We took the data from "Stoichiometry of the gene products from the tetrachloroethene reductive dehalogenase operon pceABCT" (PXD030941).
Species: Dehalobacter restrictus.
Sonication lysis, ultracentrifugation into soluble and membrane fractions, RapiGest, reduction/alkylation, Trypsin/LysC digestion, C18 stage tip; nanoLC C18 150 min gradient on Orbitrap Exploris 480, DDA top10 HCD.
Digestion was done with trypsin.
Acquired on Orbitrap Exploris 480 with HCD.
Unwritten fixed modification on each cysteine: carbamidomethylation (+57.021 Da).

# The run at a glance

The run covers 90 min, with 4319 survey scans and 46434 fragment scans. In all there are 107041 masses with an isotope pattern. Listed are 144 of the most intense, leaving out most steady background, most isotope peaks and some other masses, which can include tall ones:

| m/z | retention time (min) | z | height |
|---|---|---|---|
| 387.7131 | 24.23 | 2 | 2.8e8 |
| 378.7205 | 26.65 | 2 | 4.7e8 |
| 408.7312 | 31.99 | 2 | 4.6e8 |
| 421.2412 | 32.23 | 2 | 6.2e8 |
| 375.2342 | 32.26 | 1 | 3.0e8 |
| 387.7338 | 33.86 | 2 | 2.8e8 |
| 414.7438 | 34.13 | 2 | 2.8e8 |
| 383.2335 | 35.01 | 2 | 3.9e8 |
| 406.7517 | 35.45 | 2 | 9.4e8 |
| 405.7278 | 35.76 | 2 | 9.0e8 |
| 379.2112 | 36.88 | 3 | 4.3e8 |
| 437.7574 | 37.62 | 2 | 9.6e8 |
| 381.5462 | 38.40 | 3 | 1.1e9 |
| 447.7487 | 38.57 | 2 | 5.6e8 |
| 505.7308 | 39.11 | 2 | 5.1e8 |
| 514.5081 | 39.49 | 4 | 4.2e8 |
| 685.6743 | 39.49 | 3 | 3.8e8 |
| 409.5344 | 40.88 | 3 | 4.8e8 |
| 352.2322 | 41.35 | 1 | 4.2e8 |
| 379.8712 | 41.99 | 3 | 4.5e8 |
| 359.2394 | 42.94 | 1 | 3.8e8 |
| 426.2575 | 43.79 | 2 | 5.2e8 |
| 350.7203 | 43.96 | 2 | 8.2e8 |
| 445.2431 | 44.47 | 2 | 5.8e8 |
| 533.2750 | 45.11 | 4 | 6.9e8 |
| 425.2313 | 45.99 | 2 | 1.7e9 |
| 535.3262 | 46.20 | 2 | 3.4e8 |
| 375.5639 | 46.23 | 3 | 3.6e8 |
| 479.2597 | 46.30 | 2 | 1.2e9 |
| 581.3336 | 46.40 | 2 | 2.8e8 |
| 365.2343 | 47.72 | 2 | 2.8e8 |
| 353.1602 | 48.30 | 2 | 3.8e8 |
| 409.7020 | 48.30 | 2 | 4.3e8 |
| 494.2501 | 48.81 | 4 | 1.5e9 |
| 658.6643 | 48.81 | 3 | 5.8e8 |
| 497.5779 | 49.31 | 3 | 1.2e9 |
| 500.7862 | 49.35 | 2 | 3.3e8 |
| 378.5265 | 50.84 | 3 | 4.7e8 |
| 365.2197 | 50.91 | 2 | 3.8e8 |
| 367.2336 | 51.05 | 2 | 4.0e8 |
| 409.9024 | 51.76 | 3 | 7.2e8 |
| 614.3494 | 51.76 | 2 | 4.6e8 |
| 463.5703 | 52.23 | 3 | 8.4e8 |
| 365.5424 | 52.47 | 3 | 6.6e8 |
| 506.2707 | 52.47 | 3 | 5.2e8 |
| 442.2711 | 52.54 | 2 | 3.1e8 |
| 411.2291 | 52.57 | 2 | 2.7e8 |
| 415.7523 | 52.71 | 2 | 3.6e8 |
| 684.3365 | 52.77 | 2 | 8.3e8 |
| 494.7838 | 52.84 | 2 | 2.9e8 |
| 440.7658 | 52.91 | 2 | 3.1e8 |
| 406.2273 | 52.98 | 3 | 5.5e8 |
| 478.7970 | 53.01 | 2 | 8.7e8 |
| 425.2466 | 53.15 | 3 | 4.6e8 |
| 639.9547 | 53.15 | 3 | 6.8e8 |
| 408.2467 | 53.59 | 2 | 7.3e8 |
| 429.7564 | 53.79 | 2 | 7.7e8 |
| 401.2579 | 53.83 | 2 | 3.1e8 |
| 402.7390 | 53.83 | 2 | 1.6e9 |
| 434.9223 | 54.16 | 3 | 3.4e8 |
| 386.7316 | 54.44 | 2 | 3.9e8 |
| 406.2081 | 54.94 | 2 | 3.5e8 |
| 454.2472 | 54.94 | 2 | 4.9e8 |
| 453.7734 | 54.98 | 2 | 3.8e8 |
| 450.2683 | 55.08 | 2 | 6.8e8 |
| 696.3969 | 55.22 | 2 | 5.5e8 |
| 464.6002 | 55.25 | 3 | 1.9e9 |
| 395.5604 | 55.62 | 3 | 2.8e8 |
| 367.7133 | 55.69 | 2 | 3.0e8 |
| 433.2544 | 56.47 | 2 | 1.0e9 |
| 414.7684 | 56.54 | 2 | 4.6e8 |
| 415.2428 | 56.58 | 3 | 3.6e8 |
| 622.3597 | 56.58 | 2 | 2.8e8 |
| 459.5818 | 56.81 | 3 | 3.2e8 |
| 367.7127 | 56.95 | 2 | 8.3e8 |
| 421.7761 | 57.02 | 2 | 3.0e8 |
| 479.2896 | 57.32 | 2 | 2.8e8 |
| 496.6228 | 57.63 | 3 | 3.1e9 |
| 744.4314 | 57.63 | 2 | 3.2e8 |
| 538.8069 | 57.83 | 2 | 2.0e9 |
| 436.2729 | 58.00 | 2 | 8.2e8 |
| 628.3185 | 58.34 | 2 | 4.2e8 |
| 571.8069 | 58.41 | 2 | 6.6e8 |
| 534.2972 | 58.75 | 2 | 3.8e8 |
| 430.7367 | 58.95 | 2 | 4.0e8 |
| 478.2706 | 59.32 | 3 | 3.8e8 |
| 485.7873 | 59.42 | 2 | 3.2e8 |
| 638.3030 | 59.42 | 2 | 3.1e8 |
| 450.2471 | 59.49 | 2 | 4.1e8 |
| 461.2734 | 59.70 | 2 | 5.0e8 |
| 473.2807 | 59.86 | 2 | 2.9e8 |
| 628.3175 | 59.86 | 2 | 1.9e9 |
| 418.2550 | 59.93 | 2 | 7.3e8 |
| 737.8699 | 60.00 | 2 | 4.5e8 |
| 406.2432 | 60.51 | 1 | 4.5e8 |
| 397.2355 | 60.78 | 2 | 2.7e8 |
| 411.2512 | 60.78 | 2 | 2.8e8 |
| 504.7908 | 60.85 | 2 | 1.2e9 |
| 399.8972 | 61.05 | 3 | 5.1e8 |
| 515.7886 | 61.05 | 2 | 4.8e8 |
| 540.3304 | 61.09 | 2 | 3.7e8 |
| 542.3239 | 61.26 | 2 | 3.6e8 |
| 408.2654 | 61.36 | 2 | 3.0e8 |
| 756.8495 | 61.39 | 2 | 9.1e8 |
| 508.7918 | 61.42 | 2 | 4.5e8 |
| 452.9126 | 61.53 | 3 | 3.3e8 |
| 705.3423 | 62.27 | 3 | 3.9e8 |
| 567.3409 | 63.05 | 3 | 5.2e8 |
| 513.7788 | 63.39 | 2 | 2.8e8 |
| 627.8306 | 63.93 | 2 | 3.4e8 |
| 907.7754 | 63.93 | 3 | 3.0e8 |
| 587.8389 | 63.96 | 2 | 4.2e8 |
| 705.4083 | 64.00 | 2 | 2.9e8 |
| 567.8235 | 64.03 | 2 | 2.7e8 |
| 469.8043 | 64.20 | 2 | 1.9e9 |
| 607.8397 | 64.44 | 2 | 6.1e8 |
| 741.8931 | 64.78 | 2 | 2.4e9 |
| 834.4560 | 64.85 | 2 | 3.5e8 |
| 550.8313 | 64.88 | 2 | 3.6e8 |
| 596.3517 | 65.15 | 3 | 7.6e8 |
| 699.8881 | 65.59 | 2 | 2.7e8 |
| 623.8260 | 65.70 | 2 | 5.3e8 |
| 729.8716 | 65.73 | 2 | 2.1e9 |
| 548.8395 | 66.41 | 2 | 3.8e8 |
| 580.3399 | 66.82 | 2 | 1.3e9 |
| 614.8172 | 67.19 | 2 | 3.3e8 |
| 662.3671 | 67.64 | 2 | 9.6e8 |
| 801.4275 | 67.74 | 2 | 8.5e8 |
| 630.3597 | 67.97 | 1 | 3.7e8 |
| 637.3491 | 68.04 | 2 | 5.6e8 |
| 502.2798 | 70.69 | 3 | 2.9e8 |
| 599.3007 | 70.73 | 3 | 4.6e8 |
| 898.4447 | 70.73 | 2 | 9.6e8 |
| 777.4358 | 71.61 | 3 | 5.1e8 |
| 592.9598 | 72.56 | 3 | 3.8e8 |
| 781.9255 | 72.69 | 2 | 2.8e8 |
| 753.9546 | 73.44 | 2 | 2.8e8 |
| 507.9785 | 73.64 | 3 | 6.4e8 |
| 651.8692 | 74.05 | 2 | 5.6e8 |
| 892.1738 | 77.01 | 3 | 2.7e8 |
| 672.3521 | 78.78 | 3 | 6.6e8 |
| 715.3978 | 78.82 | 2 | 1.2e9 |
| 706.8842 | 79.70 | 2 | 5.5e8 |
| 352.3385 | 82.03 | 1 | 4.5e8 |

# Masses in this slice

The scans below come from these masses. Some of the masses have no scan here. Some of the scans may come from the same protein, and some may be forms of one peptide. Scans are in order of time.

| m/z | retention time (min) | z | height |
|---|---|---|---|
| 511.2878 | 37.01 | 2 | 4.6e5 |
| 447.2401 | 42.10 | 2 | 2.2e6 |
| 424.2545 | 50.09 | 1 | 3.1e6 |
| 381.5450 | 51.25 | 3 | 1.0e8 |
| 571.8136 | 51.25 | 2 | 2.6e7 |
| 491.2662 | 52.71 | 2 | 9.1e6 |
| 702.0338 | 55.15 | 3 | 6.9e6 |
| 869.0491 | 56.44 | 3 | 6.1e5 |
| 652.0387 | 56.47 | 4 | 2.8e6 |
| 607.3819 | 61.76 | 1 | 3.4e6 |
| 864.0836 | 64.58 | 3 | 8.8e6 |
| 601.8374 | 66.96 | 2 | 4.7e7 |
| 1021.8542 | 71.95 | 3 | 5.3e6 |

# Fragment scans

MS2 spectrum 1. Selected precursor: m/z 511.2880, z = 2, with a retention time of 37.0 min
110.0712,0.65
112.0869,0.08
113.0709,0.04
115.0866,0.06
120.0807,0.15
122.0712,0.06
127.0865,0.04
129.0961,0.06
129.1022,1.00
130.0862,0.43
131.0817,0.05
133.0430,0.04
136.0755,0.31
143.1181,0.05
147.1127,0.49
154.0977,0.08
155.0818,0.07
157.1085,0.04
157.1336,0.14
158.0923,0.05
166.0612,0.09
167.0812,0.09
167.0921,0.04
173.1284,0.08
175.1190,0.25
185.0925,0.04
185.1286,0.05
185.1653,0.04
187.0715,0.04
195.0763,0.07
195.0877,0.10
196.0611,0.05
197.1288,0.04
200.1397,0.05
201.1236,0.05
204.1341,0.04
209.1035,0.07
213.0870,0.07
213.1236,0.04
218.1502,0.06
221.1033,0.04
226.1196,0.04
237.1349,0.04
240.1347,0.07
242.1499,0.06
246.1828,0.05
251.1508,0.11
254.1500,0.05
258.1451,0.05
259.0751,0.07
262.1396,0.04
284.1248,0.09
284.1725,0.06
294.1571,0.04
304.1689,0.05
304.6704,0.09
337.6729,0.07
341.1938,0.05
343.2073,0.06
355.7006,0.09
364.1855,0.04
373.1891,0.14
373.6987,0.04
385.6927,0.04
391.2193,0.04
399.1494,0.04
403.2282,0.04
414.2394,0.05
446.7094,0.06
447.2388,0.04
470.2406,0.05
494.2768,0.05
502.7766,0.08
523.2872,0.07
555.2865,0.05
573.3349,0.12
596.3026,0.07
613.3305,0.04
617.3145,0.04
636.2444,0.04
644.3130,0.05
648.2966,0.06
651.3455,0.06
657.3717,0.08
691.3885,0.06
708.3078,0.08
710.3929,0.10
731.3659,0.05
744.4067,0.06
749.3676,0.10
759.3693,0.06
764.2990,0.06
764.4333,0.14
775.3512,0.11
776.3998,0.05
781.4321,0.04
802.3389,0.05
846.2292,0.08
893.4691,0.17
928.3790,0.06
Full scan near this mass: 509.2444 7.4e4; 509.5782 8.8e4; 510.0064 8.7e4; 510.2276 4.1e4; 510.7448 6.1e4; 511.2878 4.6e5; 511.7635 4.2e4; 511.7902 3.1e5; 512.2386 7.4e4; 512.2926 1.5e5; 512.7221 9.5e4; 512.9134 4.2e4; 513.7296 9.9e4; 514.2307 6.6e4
Assignment: KEIQNYVK
ID confidence: very strong, 99%
Also possible: none
Protein: AMP-binding protein (GQ588_08045, A0A857DJP8)
Fragment annotation: [(129.1022, "y1-H2O"), (130.0862, "y1-NH3"), (136.0755, "imm Y"), (147.1127, "y1"), (240.1347, "b2-H2O"), (246.1828, "y2"), (258.1451, "b2"), (447.2388, "y7²⁺"), (502.7766, "precursor-NH3²⁺"), (523.2872, "y4"), (596.3026, "b5-NH3"), (613.3305, "b5"), (651.3455, "y5"), (759.3693, "b6-NH3"), (764.4333, "y6"), (776.3998, "b6"), (893.4691, "y7")]

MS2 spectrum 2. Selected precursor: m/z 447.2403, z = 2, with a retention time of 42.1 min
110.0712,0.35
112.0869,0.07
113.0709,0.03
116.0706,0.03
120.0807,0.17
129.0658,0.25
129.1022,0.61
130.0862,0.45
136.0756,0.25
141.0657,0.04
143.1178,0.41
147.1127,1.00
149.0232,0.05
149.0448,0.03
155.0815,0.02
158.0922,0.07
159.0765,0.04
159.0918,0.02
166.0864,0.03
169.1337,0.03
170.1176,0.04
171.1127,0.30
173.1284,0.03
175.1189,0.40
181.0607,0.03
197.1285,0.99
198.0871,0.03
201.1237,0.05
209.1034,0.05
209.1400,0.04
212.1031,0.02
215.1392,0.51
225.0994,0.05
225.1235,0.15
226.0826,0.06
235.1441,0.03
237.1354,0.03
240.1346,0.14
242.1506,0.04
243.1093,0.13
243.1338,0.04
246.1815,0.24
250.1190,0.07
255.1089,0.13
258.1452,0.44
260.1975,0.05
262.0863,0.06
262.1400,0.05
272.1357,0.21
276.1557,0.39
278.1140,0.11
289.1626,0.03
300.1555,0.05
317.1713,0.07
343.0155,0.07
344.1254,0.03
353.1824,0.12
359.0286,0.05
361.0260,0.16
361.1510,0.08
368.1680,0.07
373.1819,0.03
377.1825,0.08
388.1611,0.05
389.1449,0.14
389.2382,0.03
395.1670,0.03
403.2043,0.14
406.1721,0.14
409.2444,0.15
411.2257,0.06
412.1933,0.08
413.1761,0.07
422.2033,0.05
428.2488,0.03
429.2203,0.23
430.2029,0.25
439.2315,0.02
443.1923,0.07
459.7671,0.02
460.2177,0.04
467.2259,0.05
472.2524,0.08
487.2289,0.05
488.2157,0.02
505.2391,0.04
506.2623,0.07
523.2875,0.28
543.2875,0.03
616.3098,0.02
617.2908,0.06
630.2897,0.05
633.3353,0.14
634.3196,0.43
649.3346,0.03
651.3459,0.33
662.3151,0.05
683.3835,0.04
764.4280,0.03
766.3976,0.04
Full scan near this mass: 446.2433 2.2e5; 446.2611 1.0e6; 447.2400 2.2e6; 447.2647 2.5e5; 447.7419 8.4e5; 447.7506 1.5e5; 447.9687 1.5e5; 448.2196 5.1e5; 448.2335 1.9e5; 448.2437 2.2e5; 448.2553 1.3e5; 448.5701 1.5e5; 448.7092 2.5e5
Relative to scan 1, this peptide measures about 128.10 Da lighter. Recurring here: that scan's y1, y2, y4, y5 and y6.
Assignment: EIQNYVK
ID confidence: very strong, 99%
Also possible: none
Protein: AMP-binding protein (GQ588_08045, A0A857DJP8)
Fragment annotation: [(129.1022, "y1-H2O"), (130.0862, "y1-NH3"), (136.0756, "imm Y"), (147.1127, "y1"), (215.1392, "a2"), (225.1235, "b2-H2O"), (243.1338, "b2"), (246.1815, "y2"), (353.1824, "b3-H2O"), (377.1825, "int NYV"), (406.1721, "int QNY"), (409.2444, "y3"), (467.2259, "b4-H2O"), (505.2391, "int QNYV"), (506.2623, "y4-NH3"), (523.2875, "y4"), (630.2897, "b5-H2O"), (634.3196, "y5-NH3"), (651.3459, "y5"), (764.4280, "y6")]

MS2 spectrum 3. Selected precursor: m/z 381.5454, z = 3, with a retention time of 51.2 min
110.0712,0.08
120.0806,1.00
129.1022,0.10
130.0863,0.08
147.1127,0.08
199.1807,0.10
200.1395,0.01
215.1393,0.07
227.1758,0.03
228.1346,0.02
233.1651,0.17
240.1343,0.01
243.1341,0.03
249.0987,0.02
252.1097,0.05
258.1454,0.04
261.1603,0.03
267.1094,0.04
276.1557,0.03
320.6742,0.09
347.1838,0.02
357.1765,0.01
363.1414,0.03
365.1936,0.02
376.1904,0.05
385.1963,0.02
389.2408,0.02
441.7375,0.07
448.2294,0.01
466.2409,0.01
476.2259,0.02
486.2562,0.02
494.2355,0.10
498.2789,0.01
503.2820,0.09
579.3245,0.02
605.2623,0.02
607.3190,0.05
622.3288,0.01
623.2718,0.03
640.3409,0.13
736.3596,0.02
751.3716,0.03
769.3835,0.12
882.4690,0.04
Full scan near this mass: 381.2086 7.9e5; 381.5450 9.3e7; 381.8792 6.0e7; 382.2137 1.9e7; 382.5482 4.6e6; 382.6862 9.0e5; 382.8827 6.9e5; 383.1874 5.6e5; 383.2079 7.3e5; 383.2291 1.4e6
Assignment: FLLEHNLEK
ID confidence: very strong, 99%
Also possible: none
Protein: AMP-binding protein (GQ588_08045, A0A857DJP8)
Fragment annotation: [(110.0712, "imm H"), (120.0806, "imm F"), (129.1022, "y1-H2O"), (130.0863, "y1-NH3"), (147.1127, "y1"), (199.1807, "int LL-CO"), (200.1395, "int NL-CO"), (215.1393, "int LE-CO"), (227.1758, "int LL"), (228.1346, "int NL"), (233.1651, "a2"), (243.1341, "int LE"), (249.0987, "int EH-H2O"), (252.1097, "int HN"), (258.1454, "y2-H2O"), (261.1603, "b2"), (267.1094, "int EH"), (276.1557, "y2"), (320.6742, "b5²⁺"), (357.1765, "int NLE"), (365.1936, "int HNL"), (376.1904, "y6-H2O²⁺"), (385.1963, "y6²⁺"), (389.2408, "y3"), (441.7375, "y7²⁺"), (486.2562, "y4-NH3"), (494.2355, "int LEHN"), (498.2789, "y8²⁺"), (503.2820, "b4"), (622.3288, "b5-H2O"), (640.3409, "b5"), (751.3716, "y6-H2O"), (769.3835, "y6"), (882.4690, "y7")]

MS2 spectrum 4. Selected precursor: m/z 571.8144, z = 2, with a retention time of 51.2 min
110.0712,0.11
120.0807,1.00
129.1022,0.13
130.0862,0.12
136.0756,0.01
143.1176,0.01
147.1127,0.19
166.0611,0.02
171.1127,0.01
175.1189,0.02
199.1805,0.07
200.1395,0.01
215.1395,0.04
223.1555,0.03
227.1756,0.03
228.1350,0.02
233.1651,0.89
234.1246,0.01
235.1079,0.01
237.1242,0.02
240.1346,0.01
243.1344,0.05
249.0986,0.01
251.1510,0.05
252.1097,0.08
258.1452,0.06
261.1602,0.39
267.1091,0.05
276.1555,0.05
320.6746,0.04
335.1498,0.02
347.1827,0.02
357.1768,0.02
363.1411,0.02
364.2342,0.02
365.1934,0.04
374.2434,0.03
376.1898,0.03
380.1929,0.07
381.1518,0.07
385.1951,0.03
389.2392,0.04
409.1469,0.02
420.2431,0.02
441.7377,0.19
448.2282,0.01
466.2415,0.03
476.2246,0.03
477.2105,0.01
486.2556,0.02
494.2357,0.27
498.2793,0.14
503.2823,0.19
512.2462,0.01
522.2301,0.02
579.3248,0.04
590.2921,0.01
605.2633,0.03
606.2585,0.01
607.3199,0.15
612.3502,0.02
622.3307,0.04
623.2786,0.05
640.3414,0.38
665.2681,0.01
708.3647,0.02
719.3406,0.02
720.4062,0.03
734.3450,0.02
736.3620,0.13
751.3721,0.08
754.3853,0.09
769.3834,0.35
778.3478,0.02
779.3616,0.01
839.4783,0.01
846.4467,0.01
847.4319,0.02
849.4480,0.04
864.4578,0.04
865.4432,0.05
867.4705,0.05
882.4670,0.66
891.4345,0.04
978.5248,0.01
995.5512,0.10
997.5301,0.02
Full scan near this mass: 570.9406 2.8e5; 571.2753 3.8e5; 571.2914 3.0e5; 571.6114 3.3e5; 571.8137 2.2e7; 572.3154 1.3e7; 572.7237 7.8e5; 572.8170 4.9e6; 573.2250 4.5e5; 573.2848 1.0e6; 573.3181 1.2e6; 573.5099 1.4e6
The same neutral mass as scan 3, at another charge and at about the same time. Shared peaks include scan 3's y1, y2, y3, y6, y6²⁺, y7, y7²⁺ and y8²⁺.
Assignment: FLLEHNLEK
ID confidence: very strong, 99%
Also possible: none
Protein: AMP-binding protein (GQ588_08045, A0A857DJP8)
Fragment annotation: [(110.0712, "imm H"), (120.0807, "imm F"), (129.1022, "y1-H2O"), (130.0862, "y1-NH3"), (147.1127, "y1"), (199.1805, "int LL-CO"), (200.1395, "int NL-CO"), (215.1395, "int LE-CO"), (227.1756, "int LL"), (228.1350, "int NL"), (233.1651, "a2"), (243.1344, "int LE"), (249.0986, "int EH-H2O"), (252.1097, "int HN"), (258.1452, "y2-H2O"), (261.1602, "b2"), (267.1091, "int EH"), (276.1555, "y2"), (320.6746, "b5²⁺"), (357.1768, "int NLE"), (363.1411, "int EHN-H2O"), (365.1934, "int HNL"), (374.2434, "b3"), (376.1898, "y6-H2O²⁺"), (380.1929, "int LEH"), (381.1518, "int EHN"), (385.1951, "y6²⁺"), (389.2392, "y3"), (441.7377, "y7²⁺"), (486.2556, "y4-NH3"), (494.2357, "int LEHN"), (498.2793, "y8²⁺"), (503.2823, "b4"), (612.3502, "a5"), (622.3307, "b5-H2O"), (640.3414, "b5"), (751.3721, "y6-H2O"), (754.3853, "b6"), (769.3834, "y6"), (839.4783, "a7"), (864.4578, "y7-H2O"), (865.4432, "y7-NH3"), (867.4705, "b7"), (882.4670, "y7"), (978.5248, "y8-NH3"), (995.5512, "y8")]

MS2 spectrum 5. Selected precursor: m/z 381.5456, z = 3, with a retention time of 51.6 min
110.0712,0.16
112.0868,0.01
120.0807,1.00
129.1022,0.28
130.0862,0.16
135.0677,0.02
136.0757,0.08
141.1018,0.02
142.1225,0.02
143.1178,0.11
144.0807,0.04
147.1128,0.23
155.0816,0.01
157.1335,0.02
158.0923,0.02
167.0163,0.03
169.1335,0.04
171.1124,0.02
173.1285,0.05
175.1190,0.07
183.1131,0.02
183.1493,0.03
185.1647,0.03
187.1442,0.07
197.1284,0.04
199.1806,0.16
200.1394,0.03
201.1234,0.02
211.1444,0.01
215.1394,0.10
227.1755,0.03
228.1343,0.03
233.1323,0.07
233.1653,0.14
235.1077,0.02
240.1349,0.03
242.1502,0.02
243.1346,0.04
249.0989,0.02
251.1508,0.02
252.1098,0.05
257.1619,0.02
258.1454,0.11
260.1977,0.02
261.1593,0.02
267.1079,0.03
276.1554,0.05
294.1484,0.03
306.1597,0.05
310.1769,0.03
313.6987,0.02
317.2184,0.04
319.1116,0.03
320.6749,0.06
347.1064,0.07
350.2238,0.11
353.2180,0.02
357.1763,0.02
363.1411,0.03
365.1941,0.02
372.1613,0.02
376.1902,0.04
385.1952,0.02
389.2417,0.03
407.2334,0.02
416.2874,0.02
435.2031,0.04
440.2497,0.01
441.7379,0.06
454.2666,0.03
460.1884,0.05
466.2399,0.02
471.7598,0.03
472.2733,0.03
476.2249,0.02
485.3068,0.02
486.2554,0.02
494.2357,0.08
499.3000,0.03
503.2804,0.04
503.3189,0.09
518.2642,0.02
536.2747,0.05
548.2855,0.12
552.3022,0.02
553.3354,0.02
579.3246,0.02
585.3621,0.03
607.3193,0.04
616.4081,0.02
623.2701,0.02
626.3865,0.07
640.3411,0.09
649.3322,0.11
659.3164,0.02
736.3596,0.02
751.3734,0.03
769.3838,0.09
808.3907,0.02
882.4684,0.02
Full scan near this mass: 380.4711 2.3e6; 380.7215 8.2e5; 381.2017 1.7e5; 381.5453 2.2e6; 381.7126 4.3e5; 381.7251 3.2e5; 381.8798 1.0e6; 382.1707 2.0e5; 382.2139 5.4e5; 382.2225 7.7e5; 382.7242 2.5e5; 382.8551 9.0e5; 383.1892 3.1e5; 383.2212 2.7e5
Same precursor as scan 3 and at about the same time. The peaks in common include that scan's b5²⁺, y1, y2, y3, y6, y6²⁺, y7 and y7²⁺.
Assignment: FLLEHNLEK
ID confidence: very strong, 99%
Also possible: none
Protein: AMP-binding protein (GQ588_08045, A0A857DJP8)
Fragment annotation: [(110.0712, "imm H"), (120.0807, "imm F"), (129.1022, "y1-H2O"), (130.0862, "y1-NH3"), (147.1128, "y1"), (199.1806, "int LL-CO"), (200.1394, "int NL-CO"), (215.1394, "int LE-CO"), (227.1755, "int LL"), (228.1343, "int NL"), (233.1653, "a2"), (243.1346, "int LE"), (249.0989, "int EH-H2O"), (252.1098, "int HN"), (258.1454, "y2-H2O"), (261.1593, "b2"), (267.1079, "int EH"), (276.1554, "y2"), (320.6749, "b5²⁺"), (357.1763, "int NLE"), (365.1941, "int HNL"), (376.1902, "y6-H2O²⁺"), (385.1952, "y6²⁺"), (389.2417, "y3"), (441.7379, "y7²⁺"), (486.2554, "y4-NH3"), (494.2357, "int LEHN"), (640.3411, "b5"), (751.3734, "y6-H2O"), (769.3838, "y6"), (882.4684, "y7")]

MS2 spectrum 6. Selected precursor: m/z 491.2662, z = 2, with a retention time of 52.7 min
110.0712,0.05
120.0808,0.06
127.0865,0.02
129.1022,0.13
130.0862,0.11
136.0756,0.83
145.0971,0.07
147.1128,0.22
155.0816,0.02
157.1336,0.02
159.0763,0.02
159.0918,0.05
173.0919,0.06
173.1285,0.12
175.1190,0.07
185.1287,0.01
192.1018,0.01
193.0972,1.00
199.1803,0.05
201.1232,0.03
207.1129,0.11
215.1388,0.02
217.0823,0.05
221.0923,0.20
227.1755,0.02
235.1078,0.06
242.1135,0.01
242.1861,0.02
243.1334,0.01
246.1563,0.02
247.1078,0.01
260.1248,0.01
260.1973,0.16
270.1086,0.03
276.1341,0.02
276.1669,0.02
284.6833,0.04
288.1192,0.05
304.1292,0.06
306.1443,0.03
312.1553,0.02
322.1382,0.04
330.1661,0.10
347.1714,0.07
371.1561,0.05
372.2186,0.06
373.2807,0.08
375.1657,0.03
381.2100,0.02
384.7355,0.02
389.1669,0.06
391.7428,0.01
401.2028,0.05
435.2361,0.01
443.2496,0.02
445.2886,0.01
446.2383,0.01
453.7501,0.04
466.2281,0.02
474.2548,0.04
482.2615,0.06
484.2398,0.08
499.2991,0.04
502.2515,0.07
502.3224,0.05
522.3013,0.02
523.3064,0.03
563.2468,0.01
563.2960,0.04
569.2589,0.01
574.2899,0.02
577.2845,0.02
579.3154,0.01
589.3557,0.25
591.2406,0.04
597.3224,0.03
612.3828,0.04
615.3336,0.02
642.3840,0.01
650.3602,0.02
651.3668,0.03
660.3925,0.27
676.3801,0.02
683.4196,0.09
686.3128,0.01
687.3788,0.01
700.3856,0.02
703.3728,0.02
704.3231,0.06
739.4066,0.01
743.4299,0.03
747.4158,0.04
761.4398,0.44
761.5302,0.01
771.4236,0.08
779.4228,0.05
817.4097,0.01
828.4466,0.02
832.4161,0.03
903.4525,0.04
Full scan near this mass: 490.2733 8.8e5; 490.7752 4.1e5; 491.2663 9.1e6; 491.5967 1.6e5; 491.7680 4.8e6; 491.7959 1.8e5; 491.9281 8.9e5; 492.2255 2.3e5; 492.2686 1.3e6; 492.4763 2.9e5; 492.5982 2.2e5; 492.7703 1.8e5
Assignment: GYTASELLK
ID confidence: very strong, 99%
Also possible: none
Protein: AMP-binding protein (GQ588_08045, A0A857DJP8)
Fragment annotation: [(129.1022, "y1-H2O"), (130.0862, "y1-NH3"), (136.0756, "imm Y"), (145.0971, "int TA-CO"), (147.1128, "y1"), (155.0816, "int TA-H2O"), (159.0763, "int AS"), (173.0919, "int TA"), (193.0972, "a2"), (199.1803, "int LL-CO"), (215.1388, "int EL-CO"), (217.0823, "int SE"), (221.0923, "b2"), (227.1755, "int LL"), (242.1135, "int TAS-H2O"), (242.1861, "y2-H2O"), (243.1334, "int EL"), (260.1248, "int TAS"), (260.1973, "y2"), (270.1086, "int ASE-H2O"), (288.1192, "int ASE"), (304.1292, "b3-H2O"), (312.1553, "int SEL-H2O"), (322.1382, "b3"), (330.1661, "int SEL"), (372.2186, "y7-H2O²⁺"), (373.2807, "y3"), (375.1657, "b4-H2O"), (389.1669, "int TASE"), (401.2028, "int ASEL"), (443.2496, "int SELL"), (453.7501, "y8-H2O²⁺"), (482.2615, "precursor-H2O²⁺"), (502.3224, "y4"), (589.3557, "y5"), (591.2406, "b6-H2O"), (642.3840, "y6-H2O"), (660.3925, "y6"), (704.3231, "b7-H2O"), (743.4299, "y7-H2O"), (761.4398, "y7"), (817.4097, "b8-H2O")]

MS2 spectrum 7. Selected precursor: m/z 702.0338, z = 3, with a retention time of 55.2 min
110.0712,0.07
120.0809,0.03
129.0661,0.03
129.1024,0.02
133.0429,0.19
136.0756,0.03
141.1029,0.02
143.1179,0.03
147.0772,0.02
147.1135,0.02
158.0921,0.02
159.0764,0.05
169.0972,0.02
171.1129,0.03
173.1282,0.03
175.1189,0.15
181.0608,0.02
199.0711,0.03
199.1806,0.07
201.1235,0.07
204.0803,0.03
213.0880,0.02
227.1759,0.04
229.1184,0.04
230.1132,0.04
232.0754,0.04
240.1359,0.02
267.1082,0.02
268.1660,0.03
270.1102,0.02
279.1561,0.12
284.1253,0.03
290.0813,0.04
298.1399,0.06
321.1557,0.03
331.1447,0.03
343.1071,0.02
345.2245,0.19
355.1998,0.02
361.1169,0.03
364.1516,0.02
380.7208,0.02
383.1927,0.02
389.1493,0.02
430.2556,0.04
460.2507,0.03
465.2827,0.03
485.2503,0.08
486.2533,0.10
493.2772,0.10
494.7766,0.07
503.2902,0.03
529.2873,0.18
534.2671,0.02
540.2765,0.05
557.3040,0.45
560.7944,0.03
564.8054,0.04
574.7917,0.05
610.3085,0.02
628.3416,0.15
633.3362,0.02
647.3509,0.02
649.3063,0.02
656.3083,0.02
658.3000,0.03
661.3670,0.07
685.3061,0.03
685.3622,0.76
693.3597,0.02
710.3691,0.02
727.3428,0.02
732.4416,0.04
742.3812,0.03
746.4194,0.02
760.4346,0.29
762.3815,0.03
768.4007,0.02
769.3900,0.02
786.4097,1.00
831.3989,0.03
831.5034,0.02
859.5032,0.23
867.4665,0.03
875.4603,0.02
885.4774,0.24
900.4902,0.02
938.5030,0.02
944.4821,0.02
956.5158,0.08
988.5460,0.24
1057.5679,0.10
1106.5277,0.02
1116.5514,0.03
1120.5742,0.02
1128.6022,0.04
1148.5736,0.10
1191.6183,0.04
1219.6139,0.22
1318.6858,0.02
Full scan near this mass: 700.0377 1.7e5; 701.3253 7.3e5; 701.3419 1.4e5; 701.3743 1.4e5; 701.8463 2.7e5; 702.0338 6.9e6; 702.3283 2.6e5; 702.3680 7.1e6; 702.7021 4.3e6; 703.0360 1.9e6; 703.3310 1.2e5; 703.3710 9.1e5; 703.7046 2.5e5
Assignment: LIEHPAVVECAVTGAPDAVR
ID confidence: very strong, 99%
Also possible: none
Protein: AMP-binding protein (GQ588_08045, A0A857DJP8)
Fragment annotation: [(110.0712, "imm H"), (129.0661, "int GA"), (133.0429, "imm C(cam)"), (141.1029, "int PA-CO"), (143.1179, "int AV-CO"), (158.0921, "y1-NH3"), (159.0764, "int TG"), (169.0972, "int PA"), (171.1129, "int AV"), (173.1282, "int VT-CO"), (175.1189, "y1"), (199.1806, "a2"), (201.1235, "int VT"), (204.0803, "int CA-CO"), (213.0880, "int PD"), (227.1759, "b2"), (229.1184, "int VE"), (230.1132, "int TGA"), (232.0754, "int CA"), (267.1082, "int EH"), (268.1660, "int PAV"), (279.1561, "y5²⁺"), (284.1253, "int APD"), (290.0813, "int EC"), (331.1447, "int CAV"), (343.1071, "int ECA-H2O"), (345.2245, "y3"), (361.1169, "int ECA"), (380.7208, "b7²⁺"), (383.1927, "int PDAV"), (389.1493, "int VEC"), (430.2556, "b8²⁺"), (460.2507, "y4"), (465.2827, "a4"), (493.2772, "b4"), (494.7766, "b9²⁺"), (540.2765, "y5-NH3"), (557.3040, "y5"), (574.7917, "b10²⁺"), (610.3085, "b11²⁺"), (628.3416, "y6"), (656.3083, "int PAVVEC"), (661.3670, "b6"), (685.3622, "y7"), (710.3691, "b13²⁺"), (732.4416, "a7"), (760.4346, "b7"), (768.4007, "y8-H2O"), (769.3900, "y8-NH3"), (786.4097, "y8"), (831.5034, "a8"), (859.5032, "b8"), (867.4665, "y9-H2O"), (885.4774, "y9"), (938.5030, "y10-H2O"), (956.5158, "y10"), (988.5460, "b9"), (1116.5514, "y11"), (1120.5742, "a10"), (1148.5736, "b10"), (1191.6183, "a11"), (1219.6139, "b11"), (1318.6858, "b12")]

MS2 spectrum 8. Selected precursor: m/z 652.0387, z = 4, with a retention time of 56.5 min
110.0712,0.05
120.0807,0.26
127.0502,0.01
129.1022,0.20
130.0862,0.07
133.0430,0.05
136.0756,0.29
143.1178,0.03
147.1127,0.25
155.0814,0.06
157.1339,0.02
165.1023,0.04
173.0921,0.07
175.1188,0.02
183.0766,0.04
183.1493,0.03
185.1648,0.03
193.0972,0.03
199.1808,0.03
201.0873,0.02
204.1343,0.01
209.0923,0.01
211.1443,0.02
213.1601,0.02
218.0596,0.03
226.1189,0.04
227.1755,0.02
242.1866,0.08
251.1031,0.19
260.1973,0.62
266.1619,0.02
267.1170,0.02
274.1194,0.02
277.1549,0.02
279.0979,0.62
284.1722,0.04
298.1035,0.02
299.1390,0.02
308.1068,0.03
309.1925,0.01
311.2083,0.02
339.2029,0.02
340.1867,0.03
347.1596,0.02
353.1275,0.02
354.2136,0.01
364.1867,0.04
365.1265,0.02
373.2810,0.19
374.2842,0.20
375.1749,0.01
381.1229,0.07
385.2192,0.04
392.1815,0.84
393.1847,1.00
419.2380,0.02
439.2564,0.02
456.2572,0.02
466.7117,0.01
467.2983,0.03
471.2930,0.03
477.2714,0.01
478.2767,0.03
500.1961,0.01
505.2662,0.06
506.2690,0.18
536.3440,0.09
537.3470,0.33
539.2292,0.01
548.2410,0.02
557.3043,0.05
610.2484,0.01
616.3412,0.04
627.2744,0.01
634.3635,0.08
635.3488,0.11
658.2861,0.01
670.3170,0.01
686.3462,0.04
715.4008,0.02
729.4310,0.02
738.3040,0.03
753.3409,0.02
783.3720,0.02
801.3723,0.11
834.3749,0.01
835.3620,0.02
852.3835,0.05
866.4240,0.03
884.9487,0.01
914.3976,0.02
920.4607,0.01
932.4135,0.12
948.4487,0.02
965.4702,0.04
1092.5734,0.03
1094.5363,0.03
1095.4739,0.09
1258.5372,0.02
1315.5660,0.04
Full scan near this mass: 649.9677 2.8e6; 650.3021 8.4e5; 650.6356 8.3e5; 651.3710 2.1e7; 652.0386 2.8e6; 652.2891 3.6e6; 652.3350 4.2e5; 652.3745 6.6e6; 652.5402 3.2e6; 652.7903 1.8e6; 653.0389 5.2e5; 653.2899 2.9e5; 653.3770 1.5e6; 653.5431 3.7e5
Assignment: EADSNKPAGLFCGYYMDETATHK
ID confidence: very strong, 99%
Also possible: none
Protein: AMP-binding protein (GQ588_08045, A0A857DJP8)
Fragment annotation: [(110.0712, "imm H"), (120.0807, "imm F"), (129.1022, "y1-H2O"), (130.0862, "y1-NH3"), (133.0430, "imm C(cam)"), (136.0756, "imm Y"), (147.1127, "y1"), (173.0921, "a2"), (183.0766, "b2-H2O"), (201.0873, "b2"), (226.1189, "int PAG"), (266.1619, "y2-H2O"), (284.1722, "y2"), (298.1035, "b3-H2O"), (339.2029, "int PAGL"), (354.2136, "int KPAG"), (365.1265, "int FCG"), (381.1229, "int CGY"), (385.2192, "y3"), (392.1815, "y7-H2O²⁺"), (456.2572, "y4"), (466.7117, "y8²⁺"), (548.2410, "y9²⁺"), (557.3043, "y5"), (627.2744, "b6-H2O"), (658.2861, "y11²⁺"), (686.3462, "y6"), (738.3040, "y12²⁺"), (783.3720, "y7-H2O"), (801.3723, "y7"), (852.3835, "b9-H2O"), (914.3976, "y8-H2O"), (932.4135, "y8"), (965.4702, "b10-H2O"), (1095.4739, "y9"), (1258.5372, "y10"), (1315.5660, "y11")]

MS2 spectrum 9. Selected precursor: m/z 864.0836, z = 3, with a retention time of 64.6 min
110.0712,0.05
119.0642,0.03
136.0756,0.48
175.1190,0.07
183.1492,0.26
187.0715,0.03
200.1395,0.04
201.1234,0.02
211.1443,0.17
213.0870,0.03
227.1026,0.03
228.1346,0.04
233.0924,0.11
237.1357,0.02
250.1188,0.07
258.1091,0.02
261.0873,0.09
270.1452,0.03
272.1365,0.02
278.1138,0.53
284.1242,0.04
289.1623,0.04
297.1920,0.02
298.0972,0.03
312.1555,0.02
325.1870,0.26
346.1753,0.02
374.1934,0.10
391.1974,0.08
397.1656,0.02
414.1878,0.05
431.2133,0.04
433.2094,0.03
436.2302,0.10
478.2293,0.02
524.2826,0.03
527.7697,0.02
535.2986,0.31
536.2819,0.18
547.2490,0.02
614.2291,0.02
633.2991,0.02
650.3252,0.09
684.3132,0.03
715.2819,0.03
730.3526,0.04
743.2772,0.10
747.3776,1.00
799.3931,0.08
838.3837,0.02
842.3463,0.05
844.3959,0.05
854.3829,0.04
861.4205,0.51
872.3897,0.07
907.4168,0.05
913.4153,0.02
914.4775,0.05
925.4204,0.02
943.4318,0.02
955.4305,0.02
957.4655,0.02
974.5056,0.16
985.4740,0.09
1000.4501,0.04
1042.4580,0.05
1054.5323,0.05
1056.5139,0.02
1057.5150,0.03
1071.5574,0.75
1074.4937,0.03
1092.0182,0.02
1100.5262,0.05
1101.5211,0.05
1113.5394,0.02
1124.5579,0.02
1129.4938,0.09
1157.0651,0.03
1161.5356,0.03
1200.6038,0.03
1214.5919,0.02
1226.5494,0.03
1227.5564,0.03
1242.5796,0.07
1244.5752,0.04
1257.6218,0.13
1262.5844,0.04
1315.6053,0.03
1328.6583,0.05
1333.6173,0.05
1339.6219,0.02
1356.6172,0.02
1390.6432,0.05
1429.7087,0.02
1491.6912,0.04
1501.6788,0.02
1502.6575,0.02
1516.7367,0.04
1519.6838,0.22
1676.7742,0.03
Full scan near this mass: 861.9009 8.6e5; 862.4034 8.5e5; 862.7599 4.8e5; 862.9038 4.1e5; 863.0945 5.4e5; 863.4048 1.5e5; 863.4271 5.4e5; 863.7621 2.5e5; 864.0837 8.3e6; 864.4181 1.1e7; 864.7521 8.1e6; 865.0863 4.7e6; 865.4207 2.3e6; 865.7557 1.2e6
Assignment: YNLSSIVHCSTAGEPLNPDVFNR
ID confidence: very strong, 99%
Also possible: none
Protein: AMP-binding protein (GQ588_08045, A0A857DJP8)
Fragment annotation: [(110.0712, "imm H"), (136.0756, "imm Y"), (175.1190, "y1"), (183.1492, "int PL-CO"), (187.0715, "int GE"), (200.1395, "int NL-CO"), (201.1234, "int LS"), (211.1443, "int PL"), (213.0870, "int PD"), (227.1026, "int EP"), (228.1346, "int NL"), (237.1357, "int VH"), (250.1188, "a2"), (258.1091, "int AGE"), (261.0873, "b2-NH3"), (272.1365, "y2-NH3"), (278.1138, "b2"), (284.1242, "int GEP"), (289.1623, "y2"), (298.0972, "int HC"), (312.1555, "int PDV"), (325.1870, "int PLN"), (374.1934, "y6²⁺"), (391.1974, "b3"), (397.1656, "int VHC"), (431.2133, "y7²⁺"), (436.2302, "y3"), (478.2293, "b4"), (527.7697, "y9-NH3²⁺"), (535.2986, "y4"), (536.2819, "y9²⁺"), (547.2490, "b5-H2O"), (633.2991, "y5-NH3"), (650.3252, "y5"), (730.3526, "y6-NH3"), (747.3776, "y6"), (844.3959, "y7-NH3"), (861.4205, "y7"), (907.4168, "y16²⁺"), (914.4775, "b8"), (974.5056, "y8"), (1054.5323, "y9-NH3"), (1071.5574, "y9"), (1074.4937, "b9"), (1092.0182, "y20-NH3²⁺"), (1100.5262, "y20²⁺"), (1157.0651, "y21²⁺"), (1161.5356, "b10"), (1200.6038, "y10"), (1244.5752, "b11-H2O"), (1257.6218, "y11"), (1262.5844, "b11"), (1315.6053, "b12-H2O"), (1328.6583, "y12"), (1333.6173, "b12"), (1390.6432, "b13"), (1429.7087, "y13"), (1491.6912, "a14"), (1501.6788, "b14-H2O"), (1502.6575, "b14-NH3"), (1516.7367, "y14"), (1519.6838, "b14"), (1676.7742, "y15")]

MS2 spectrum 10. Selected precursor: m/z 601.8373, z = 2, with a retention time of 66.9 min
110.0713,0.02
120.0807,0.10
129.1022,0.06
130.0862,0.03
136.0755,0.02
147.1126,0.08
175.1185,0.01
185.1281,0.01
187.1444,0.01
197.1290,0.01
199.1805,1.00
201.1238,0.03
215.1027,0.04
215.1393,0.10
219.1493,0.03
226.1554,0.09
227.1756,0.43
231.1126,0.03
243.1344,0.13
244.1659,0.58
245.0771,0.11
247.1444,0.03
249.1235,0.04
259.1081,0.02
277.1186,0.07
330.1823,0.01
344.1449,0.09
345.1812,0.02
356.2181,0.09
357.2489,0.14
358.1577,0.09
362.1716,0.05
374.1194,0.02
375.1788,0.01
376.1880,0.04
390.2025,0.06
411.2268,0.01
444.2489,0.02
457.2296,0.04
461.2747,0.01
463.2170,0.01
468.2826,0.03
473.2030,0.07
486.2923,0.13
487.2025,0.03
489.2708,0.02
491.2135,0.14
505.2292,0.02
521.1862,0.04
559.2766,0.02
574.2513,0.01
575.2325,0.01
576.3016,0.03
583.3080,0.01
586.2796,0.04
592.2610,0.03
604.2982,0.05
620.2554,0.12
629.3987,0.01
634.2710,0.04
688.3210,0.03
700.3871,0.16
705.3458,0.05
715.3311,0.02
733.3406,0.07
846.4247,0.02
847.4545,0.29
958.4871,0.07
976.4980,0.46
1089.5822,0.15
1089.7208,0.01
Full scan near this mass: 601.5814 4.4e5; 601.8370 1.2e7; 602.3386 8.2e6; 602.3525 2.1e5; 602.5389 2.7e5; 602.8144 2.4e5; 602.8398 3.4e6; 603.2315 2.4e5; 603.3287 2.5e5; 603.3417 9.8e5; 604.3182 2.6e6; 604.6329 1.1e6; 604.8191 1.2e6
Assignment: ILEFVDELPK
ID confidence: very strong, 99%
Also possible: none
Protein: AMP-binding protein (GQ588_08045, A0A857DJP8)
Fragment annotation: [(120.0807, "imm F"), (129.1022, "y1-H2O"), (130.0862, "y1-NH3"), (147.1126, "y1"), (199.1805, "a2"), (215.1027, "int VD"), (215.1393, "int LE-CO"), (219.1493, "int FV-CO"), (226.1554, "y2-H2O"), (227.1756, "b2"), (243.1344, "int LE"), (244.1659, "y2"), (245.0771, "int DE"), (247.1444, "int FV"), (249.1235, "int EF-CO"), (259.1081, "int EF-H2O"), (277.1186, "int EF"), (344.1449, "int VDE"), (356.2181, "b3"), (357.2489, "y3"), (358.1577, "int DEL"), (362.1716, "int FVD"), (376.1880, "int EFV"), (390.2025, "int LEF"), (457.2296, "int VDEL"), (468.2826, "y4-H2O"), (486.2923, "y4"), (489.2708, "int LEFV"), (491.2135, "int EFVD"), (583.3080, "y5-H2O"), (700.3871, "y6"), (846.4247, "b7"), (847.4545, "y7"), (958.4871, "y8-H2O"), (976.4980, "y8"), (1089.5822, "y9")]

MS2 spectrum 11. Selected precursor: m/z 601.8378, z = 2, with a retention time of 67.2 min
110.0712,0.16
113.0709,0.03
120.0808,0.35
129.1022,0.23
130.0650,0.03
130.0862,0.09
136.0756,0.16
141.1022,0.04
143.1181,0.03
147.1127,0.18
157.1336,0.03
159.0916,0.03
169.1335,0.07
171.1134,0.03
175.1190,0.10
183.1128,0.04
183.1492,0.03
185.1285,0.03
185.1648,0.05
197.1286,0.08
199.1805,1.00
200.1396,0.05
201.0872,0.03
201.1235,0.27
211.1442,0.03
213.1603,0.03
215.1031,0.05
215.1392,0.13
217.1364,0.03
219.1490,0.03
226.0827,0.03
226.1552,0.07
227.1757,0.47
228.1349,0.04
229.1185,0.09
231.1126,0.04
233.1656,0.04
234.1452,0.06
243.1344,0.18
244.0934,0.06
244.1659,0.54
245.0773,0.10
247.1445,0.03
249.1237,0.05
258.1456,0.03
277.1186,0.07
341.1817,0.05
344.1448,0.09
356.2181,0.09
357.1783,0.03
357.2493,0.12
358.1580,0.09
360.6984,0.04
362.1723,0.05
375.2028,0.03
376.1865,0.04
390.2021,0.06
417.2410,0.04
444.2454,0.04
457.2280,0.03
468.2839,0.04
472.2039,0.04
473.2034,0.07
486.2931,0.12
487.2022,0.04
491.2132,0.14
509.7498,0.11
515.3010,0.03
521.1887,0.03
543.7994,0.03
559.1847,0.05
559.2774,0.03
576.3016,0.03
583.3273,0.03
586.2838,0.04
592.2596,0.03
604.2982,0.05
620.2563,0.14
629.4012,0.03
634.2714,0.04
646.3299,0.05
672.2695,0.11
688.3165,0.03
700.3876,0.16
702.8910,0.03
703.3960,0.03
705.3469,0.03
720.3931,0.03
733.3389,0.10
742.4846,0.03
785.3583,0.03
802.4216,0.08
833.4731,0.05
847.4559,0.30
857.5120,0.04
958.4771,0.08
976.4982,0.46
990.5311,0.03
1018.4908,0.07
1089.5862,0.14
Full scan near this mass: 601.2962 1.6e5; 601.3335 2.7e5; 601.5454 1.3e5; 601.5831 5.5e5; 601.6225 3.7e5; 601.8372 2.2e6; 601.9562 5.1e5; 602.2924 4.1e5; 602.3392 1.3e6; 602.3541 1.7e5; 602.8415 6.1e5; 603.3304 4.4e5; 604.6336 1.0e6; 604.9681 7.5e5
The same precursor as scan 10 and at about the same time. The peaks in common include scan 10's y1, y2, y3, y4, y6, y7, y8 and y9.
Assignment: ILEFVDELPK
ID confidence: very strong, 99%
Also possible: none
Protein: AMP-binding protein (GQ588_08045, A0A857DJP8)
Fragment annotation: [(120.0808, "imm F"), (129.1022, "y1-H2O"), (130.0862, "y1-NH3"), (147.1127, "y1"), (183.1492, "int LP-CO"), (199.1805, "a2"), (211.1442, "int LP"), (215.1031, "int VD"), (215.1392, "int LE-CO"), (219.1490, "int FV-CO"), (226.1552, "y2-H2O"), (227.1757, "b2"), (243.1344, "int LE"), (244.1659, "y2"), (245.0773, "int DE"), (247.1445, "int FV"), (249.1237, "int EF-CO"), (277.1186, "int EF"), (344.1448, "int VDE"), (356.2181, "b3"), (357.2493, "y3"), (358.1580, "int DEL"), (362.1723, "int FVD"), (376.1865, "int EFV"), (390.2021, "int LEF"), (457.2280, "int VDEL"), (468.2839, "y4-H2O"), (486.2931, "y4"), (491.2132, "int EFVD"), (700.3876, "y6"), (847.4559, "y7"), (976.4982, "y8"), (1089.5862, "y9")]

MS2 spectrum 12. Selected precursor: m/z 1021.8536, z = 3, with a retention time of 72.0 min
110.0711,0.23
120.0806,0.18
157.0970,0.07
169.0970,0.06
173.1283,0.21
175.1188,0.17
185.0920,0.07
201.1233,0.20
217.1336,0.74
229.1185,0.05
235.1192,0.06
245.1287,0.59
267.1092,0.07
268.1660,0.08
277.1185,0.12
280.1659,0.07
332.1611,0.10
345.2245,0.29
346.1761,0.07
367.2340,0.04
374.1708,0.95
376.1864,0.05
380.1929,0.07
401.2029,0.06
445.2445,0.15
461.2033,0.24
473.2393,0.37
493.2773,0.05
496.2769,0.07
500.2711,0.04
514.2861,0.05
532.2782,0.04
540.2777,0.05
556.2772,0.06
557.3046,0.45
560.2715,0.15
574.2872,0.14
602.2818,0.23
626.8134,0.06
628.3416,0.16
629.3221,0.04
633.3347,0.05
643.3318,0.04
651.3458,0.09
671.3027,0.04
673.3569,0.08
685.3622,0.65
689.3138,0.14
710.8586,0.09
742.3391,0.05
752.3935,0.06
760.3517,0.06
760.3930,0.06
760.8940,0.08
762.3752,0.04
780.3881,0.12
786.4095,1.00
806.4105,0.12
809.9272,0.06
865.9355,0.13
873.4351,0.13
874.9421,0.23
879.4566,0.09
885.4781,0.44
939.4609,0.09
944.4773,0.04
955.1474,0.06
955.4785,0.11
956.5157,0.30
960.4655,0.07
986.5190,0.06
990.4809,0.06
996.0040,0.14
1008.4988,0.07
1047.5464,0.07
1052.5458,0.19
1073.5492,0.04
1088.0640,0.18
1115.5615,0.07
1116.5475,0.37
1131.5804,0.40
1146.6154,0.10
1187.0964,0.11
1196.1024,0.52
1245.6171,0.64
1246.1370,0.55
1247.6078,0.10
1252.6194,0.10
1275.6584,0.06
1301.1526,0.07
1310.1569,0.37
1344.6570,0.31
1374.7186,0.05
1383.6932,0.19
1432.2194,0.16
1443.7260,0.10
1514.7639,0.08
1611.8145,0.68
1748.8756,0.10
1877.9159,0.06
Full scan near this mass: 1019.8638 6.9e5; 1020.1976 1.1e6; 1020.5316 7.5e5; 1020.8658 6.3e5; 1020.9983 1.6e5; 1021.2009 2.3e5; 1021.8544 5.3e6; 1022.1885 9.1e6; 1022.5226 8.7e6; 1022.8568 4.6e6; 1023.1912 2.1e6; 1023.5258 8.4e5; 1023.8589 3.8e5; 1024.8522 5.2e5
Compared with scan 7, the neutral mass is about 959.46 Da heavier. The peaks in common include scan 7's y3, y5, y6, y7, y8, y9, y10 and y11.
Assignment: ISPFEVESALIEHPAVVECAVTGAPDAVR
ID confidence: very strong, 99%
Also possible: none
Protein: AMP-binding protein (GQ588_08045, A0A857DJP8)
Fragment annotation: [(110.0711, "imm H"), (120.0806, "imm F"), (157.0970, "int SP-CO"), (169.0970, "int PA"), (173.1283, "a2"), (175.1188, "y1"), (185.0920, "int SP"), (201.1233, "b2"), (217.1336, "int PF-CO"), (229.1185, "int EV"), (235.1192, "int HP"), (245.1287, "int PF"), (267.1092, "int EH"), (268.1660, "int PAV"), (277.1185, "int FE"), (280.1659, "b3-H2O"), (332.1611, "int SPF"), (345.2245, "y3"), (367.2340, "int PAVV"), (374.1708, "int PFE"), (376.1864, "int FEV"), (380.1929, "int IEH"), (401.2029, "int ESAL"), (445.2445, "b4"), (461.2033, "int SPFE"), (473.2393, "int PFEV"), (493.2773, "int LIEH"), (496.2769, "int PAVVE"), (540.2777, "y5-NH3"), (556.2772, "b5-H2O"), (557.3046, "y5"), (574.2872, "b5"), (602.2818, "int PFEVE"), (628.3416, "y6"), (673.3569, "b6"), (685.3622, "y7"), (689.3138, "int PFEVES"), (786.4095, "y8"), (806.4105, "y16²⁺"), (865.9355, "y17-H2O²⁺"), (874.9421, "y17²⁺"), (885.4781, "y9"), (939.4609, "y18²⁺"), (955.1474, "y27³⁺"), (955.4785, "y27³⁺ iso1"), (956.5157, "y10"), (960.4655, "b9"), (996.0040, "y19²⁺"), (1052.5458, "y20²⁺"), (1073.5492, "b10"), (1088.0640, "y21²⁺"), (1116.5475, "y11"), (1131.5804, "y22²⁺"), (1187.0964, "y23-H2O²⁺"), (1196.1024, "y23²⁺"), (1301.1526, "y25-H2O²⁺"), (1310.1569, "y25²⁺"), (1344.6570, "y13"), (1383.6932, "y26²⁺"), (1432.2194, "y27²⁺"), (1443.7260, "y14"), (1514.7639, "y15"), (1611.8145, "y16"), (1748.8756, "y17"), (1877.9159, "y18")]

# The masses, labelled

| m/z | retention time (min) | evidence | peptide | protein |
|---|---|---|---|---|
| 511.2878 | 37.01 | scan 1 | KEIQNYVK | AMP-binding protein (A0A857DJP8) |
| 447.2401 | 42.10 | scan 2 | EIQNYVK | AMP-binding protein (A0A857DJP8) |
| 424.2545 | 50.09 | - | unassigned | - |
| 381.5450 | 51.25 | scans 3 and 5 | FLLEHNLEK | AMP-binding protein (A0A857DJP8) |
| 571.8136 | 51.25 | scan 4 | FLLEHNLEK | AMP-binding protein (A0A857DJP8) |
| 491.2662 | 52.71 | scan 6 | GYTASELLK | AMP-binding protein (A0A857DJP8) |
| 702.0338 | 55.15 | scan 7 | LIEHPAVVECAVTGAPDAVR | AMP-binding protein (A0A857DJP8) |
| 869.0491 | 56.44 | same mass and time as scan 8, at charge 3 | EADSNKPAGLFCGYYMDETATHK | AMP-binding protein (A0A857DJP8) |
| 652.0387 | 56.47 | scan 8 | EADSNKPAGLFCGYYMDETATHK | AMP-binding protein (A0A857DJP8) |
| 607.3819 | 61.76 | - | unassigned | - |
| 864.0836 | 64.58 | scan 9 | YNLSSIVHCSTAGEPLNPDVFNR | AMP-binding protein (A0A857DJP8) |
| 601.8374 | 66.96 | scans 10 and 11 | ILEFVDELPK | AMP-binding protein (A0A857DJP8) |
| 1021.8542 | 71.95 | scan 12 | ISPFEVESALIEHPAVVECAVTGAPDAVR | AMP-binding protein (A0A857DJP8) |

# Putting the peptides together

- Scans 1, 2, 3, 4, 5, 6, 7, 8, 9, 10, 11 and 12: 9 peptides of AMP-binding protein (GQ588_08045, A0A857DJP8). These scans cover residues 303-334, 400-422, 460-488, 501-517 and 528-537 of its 560 residues.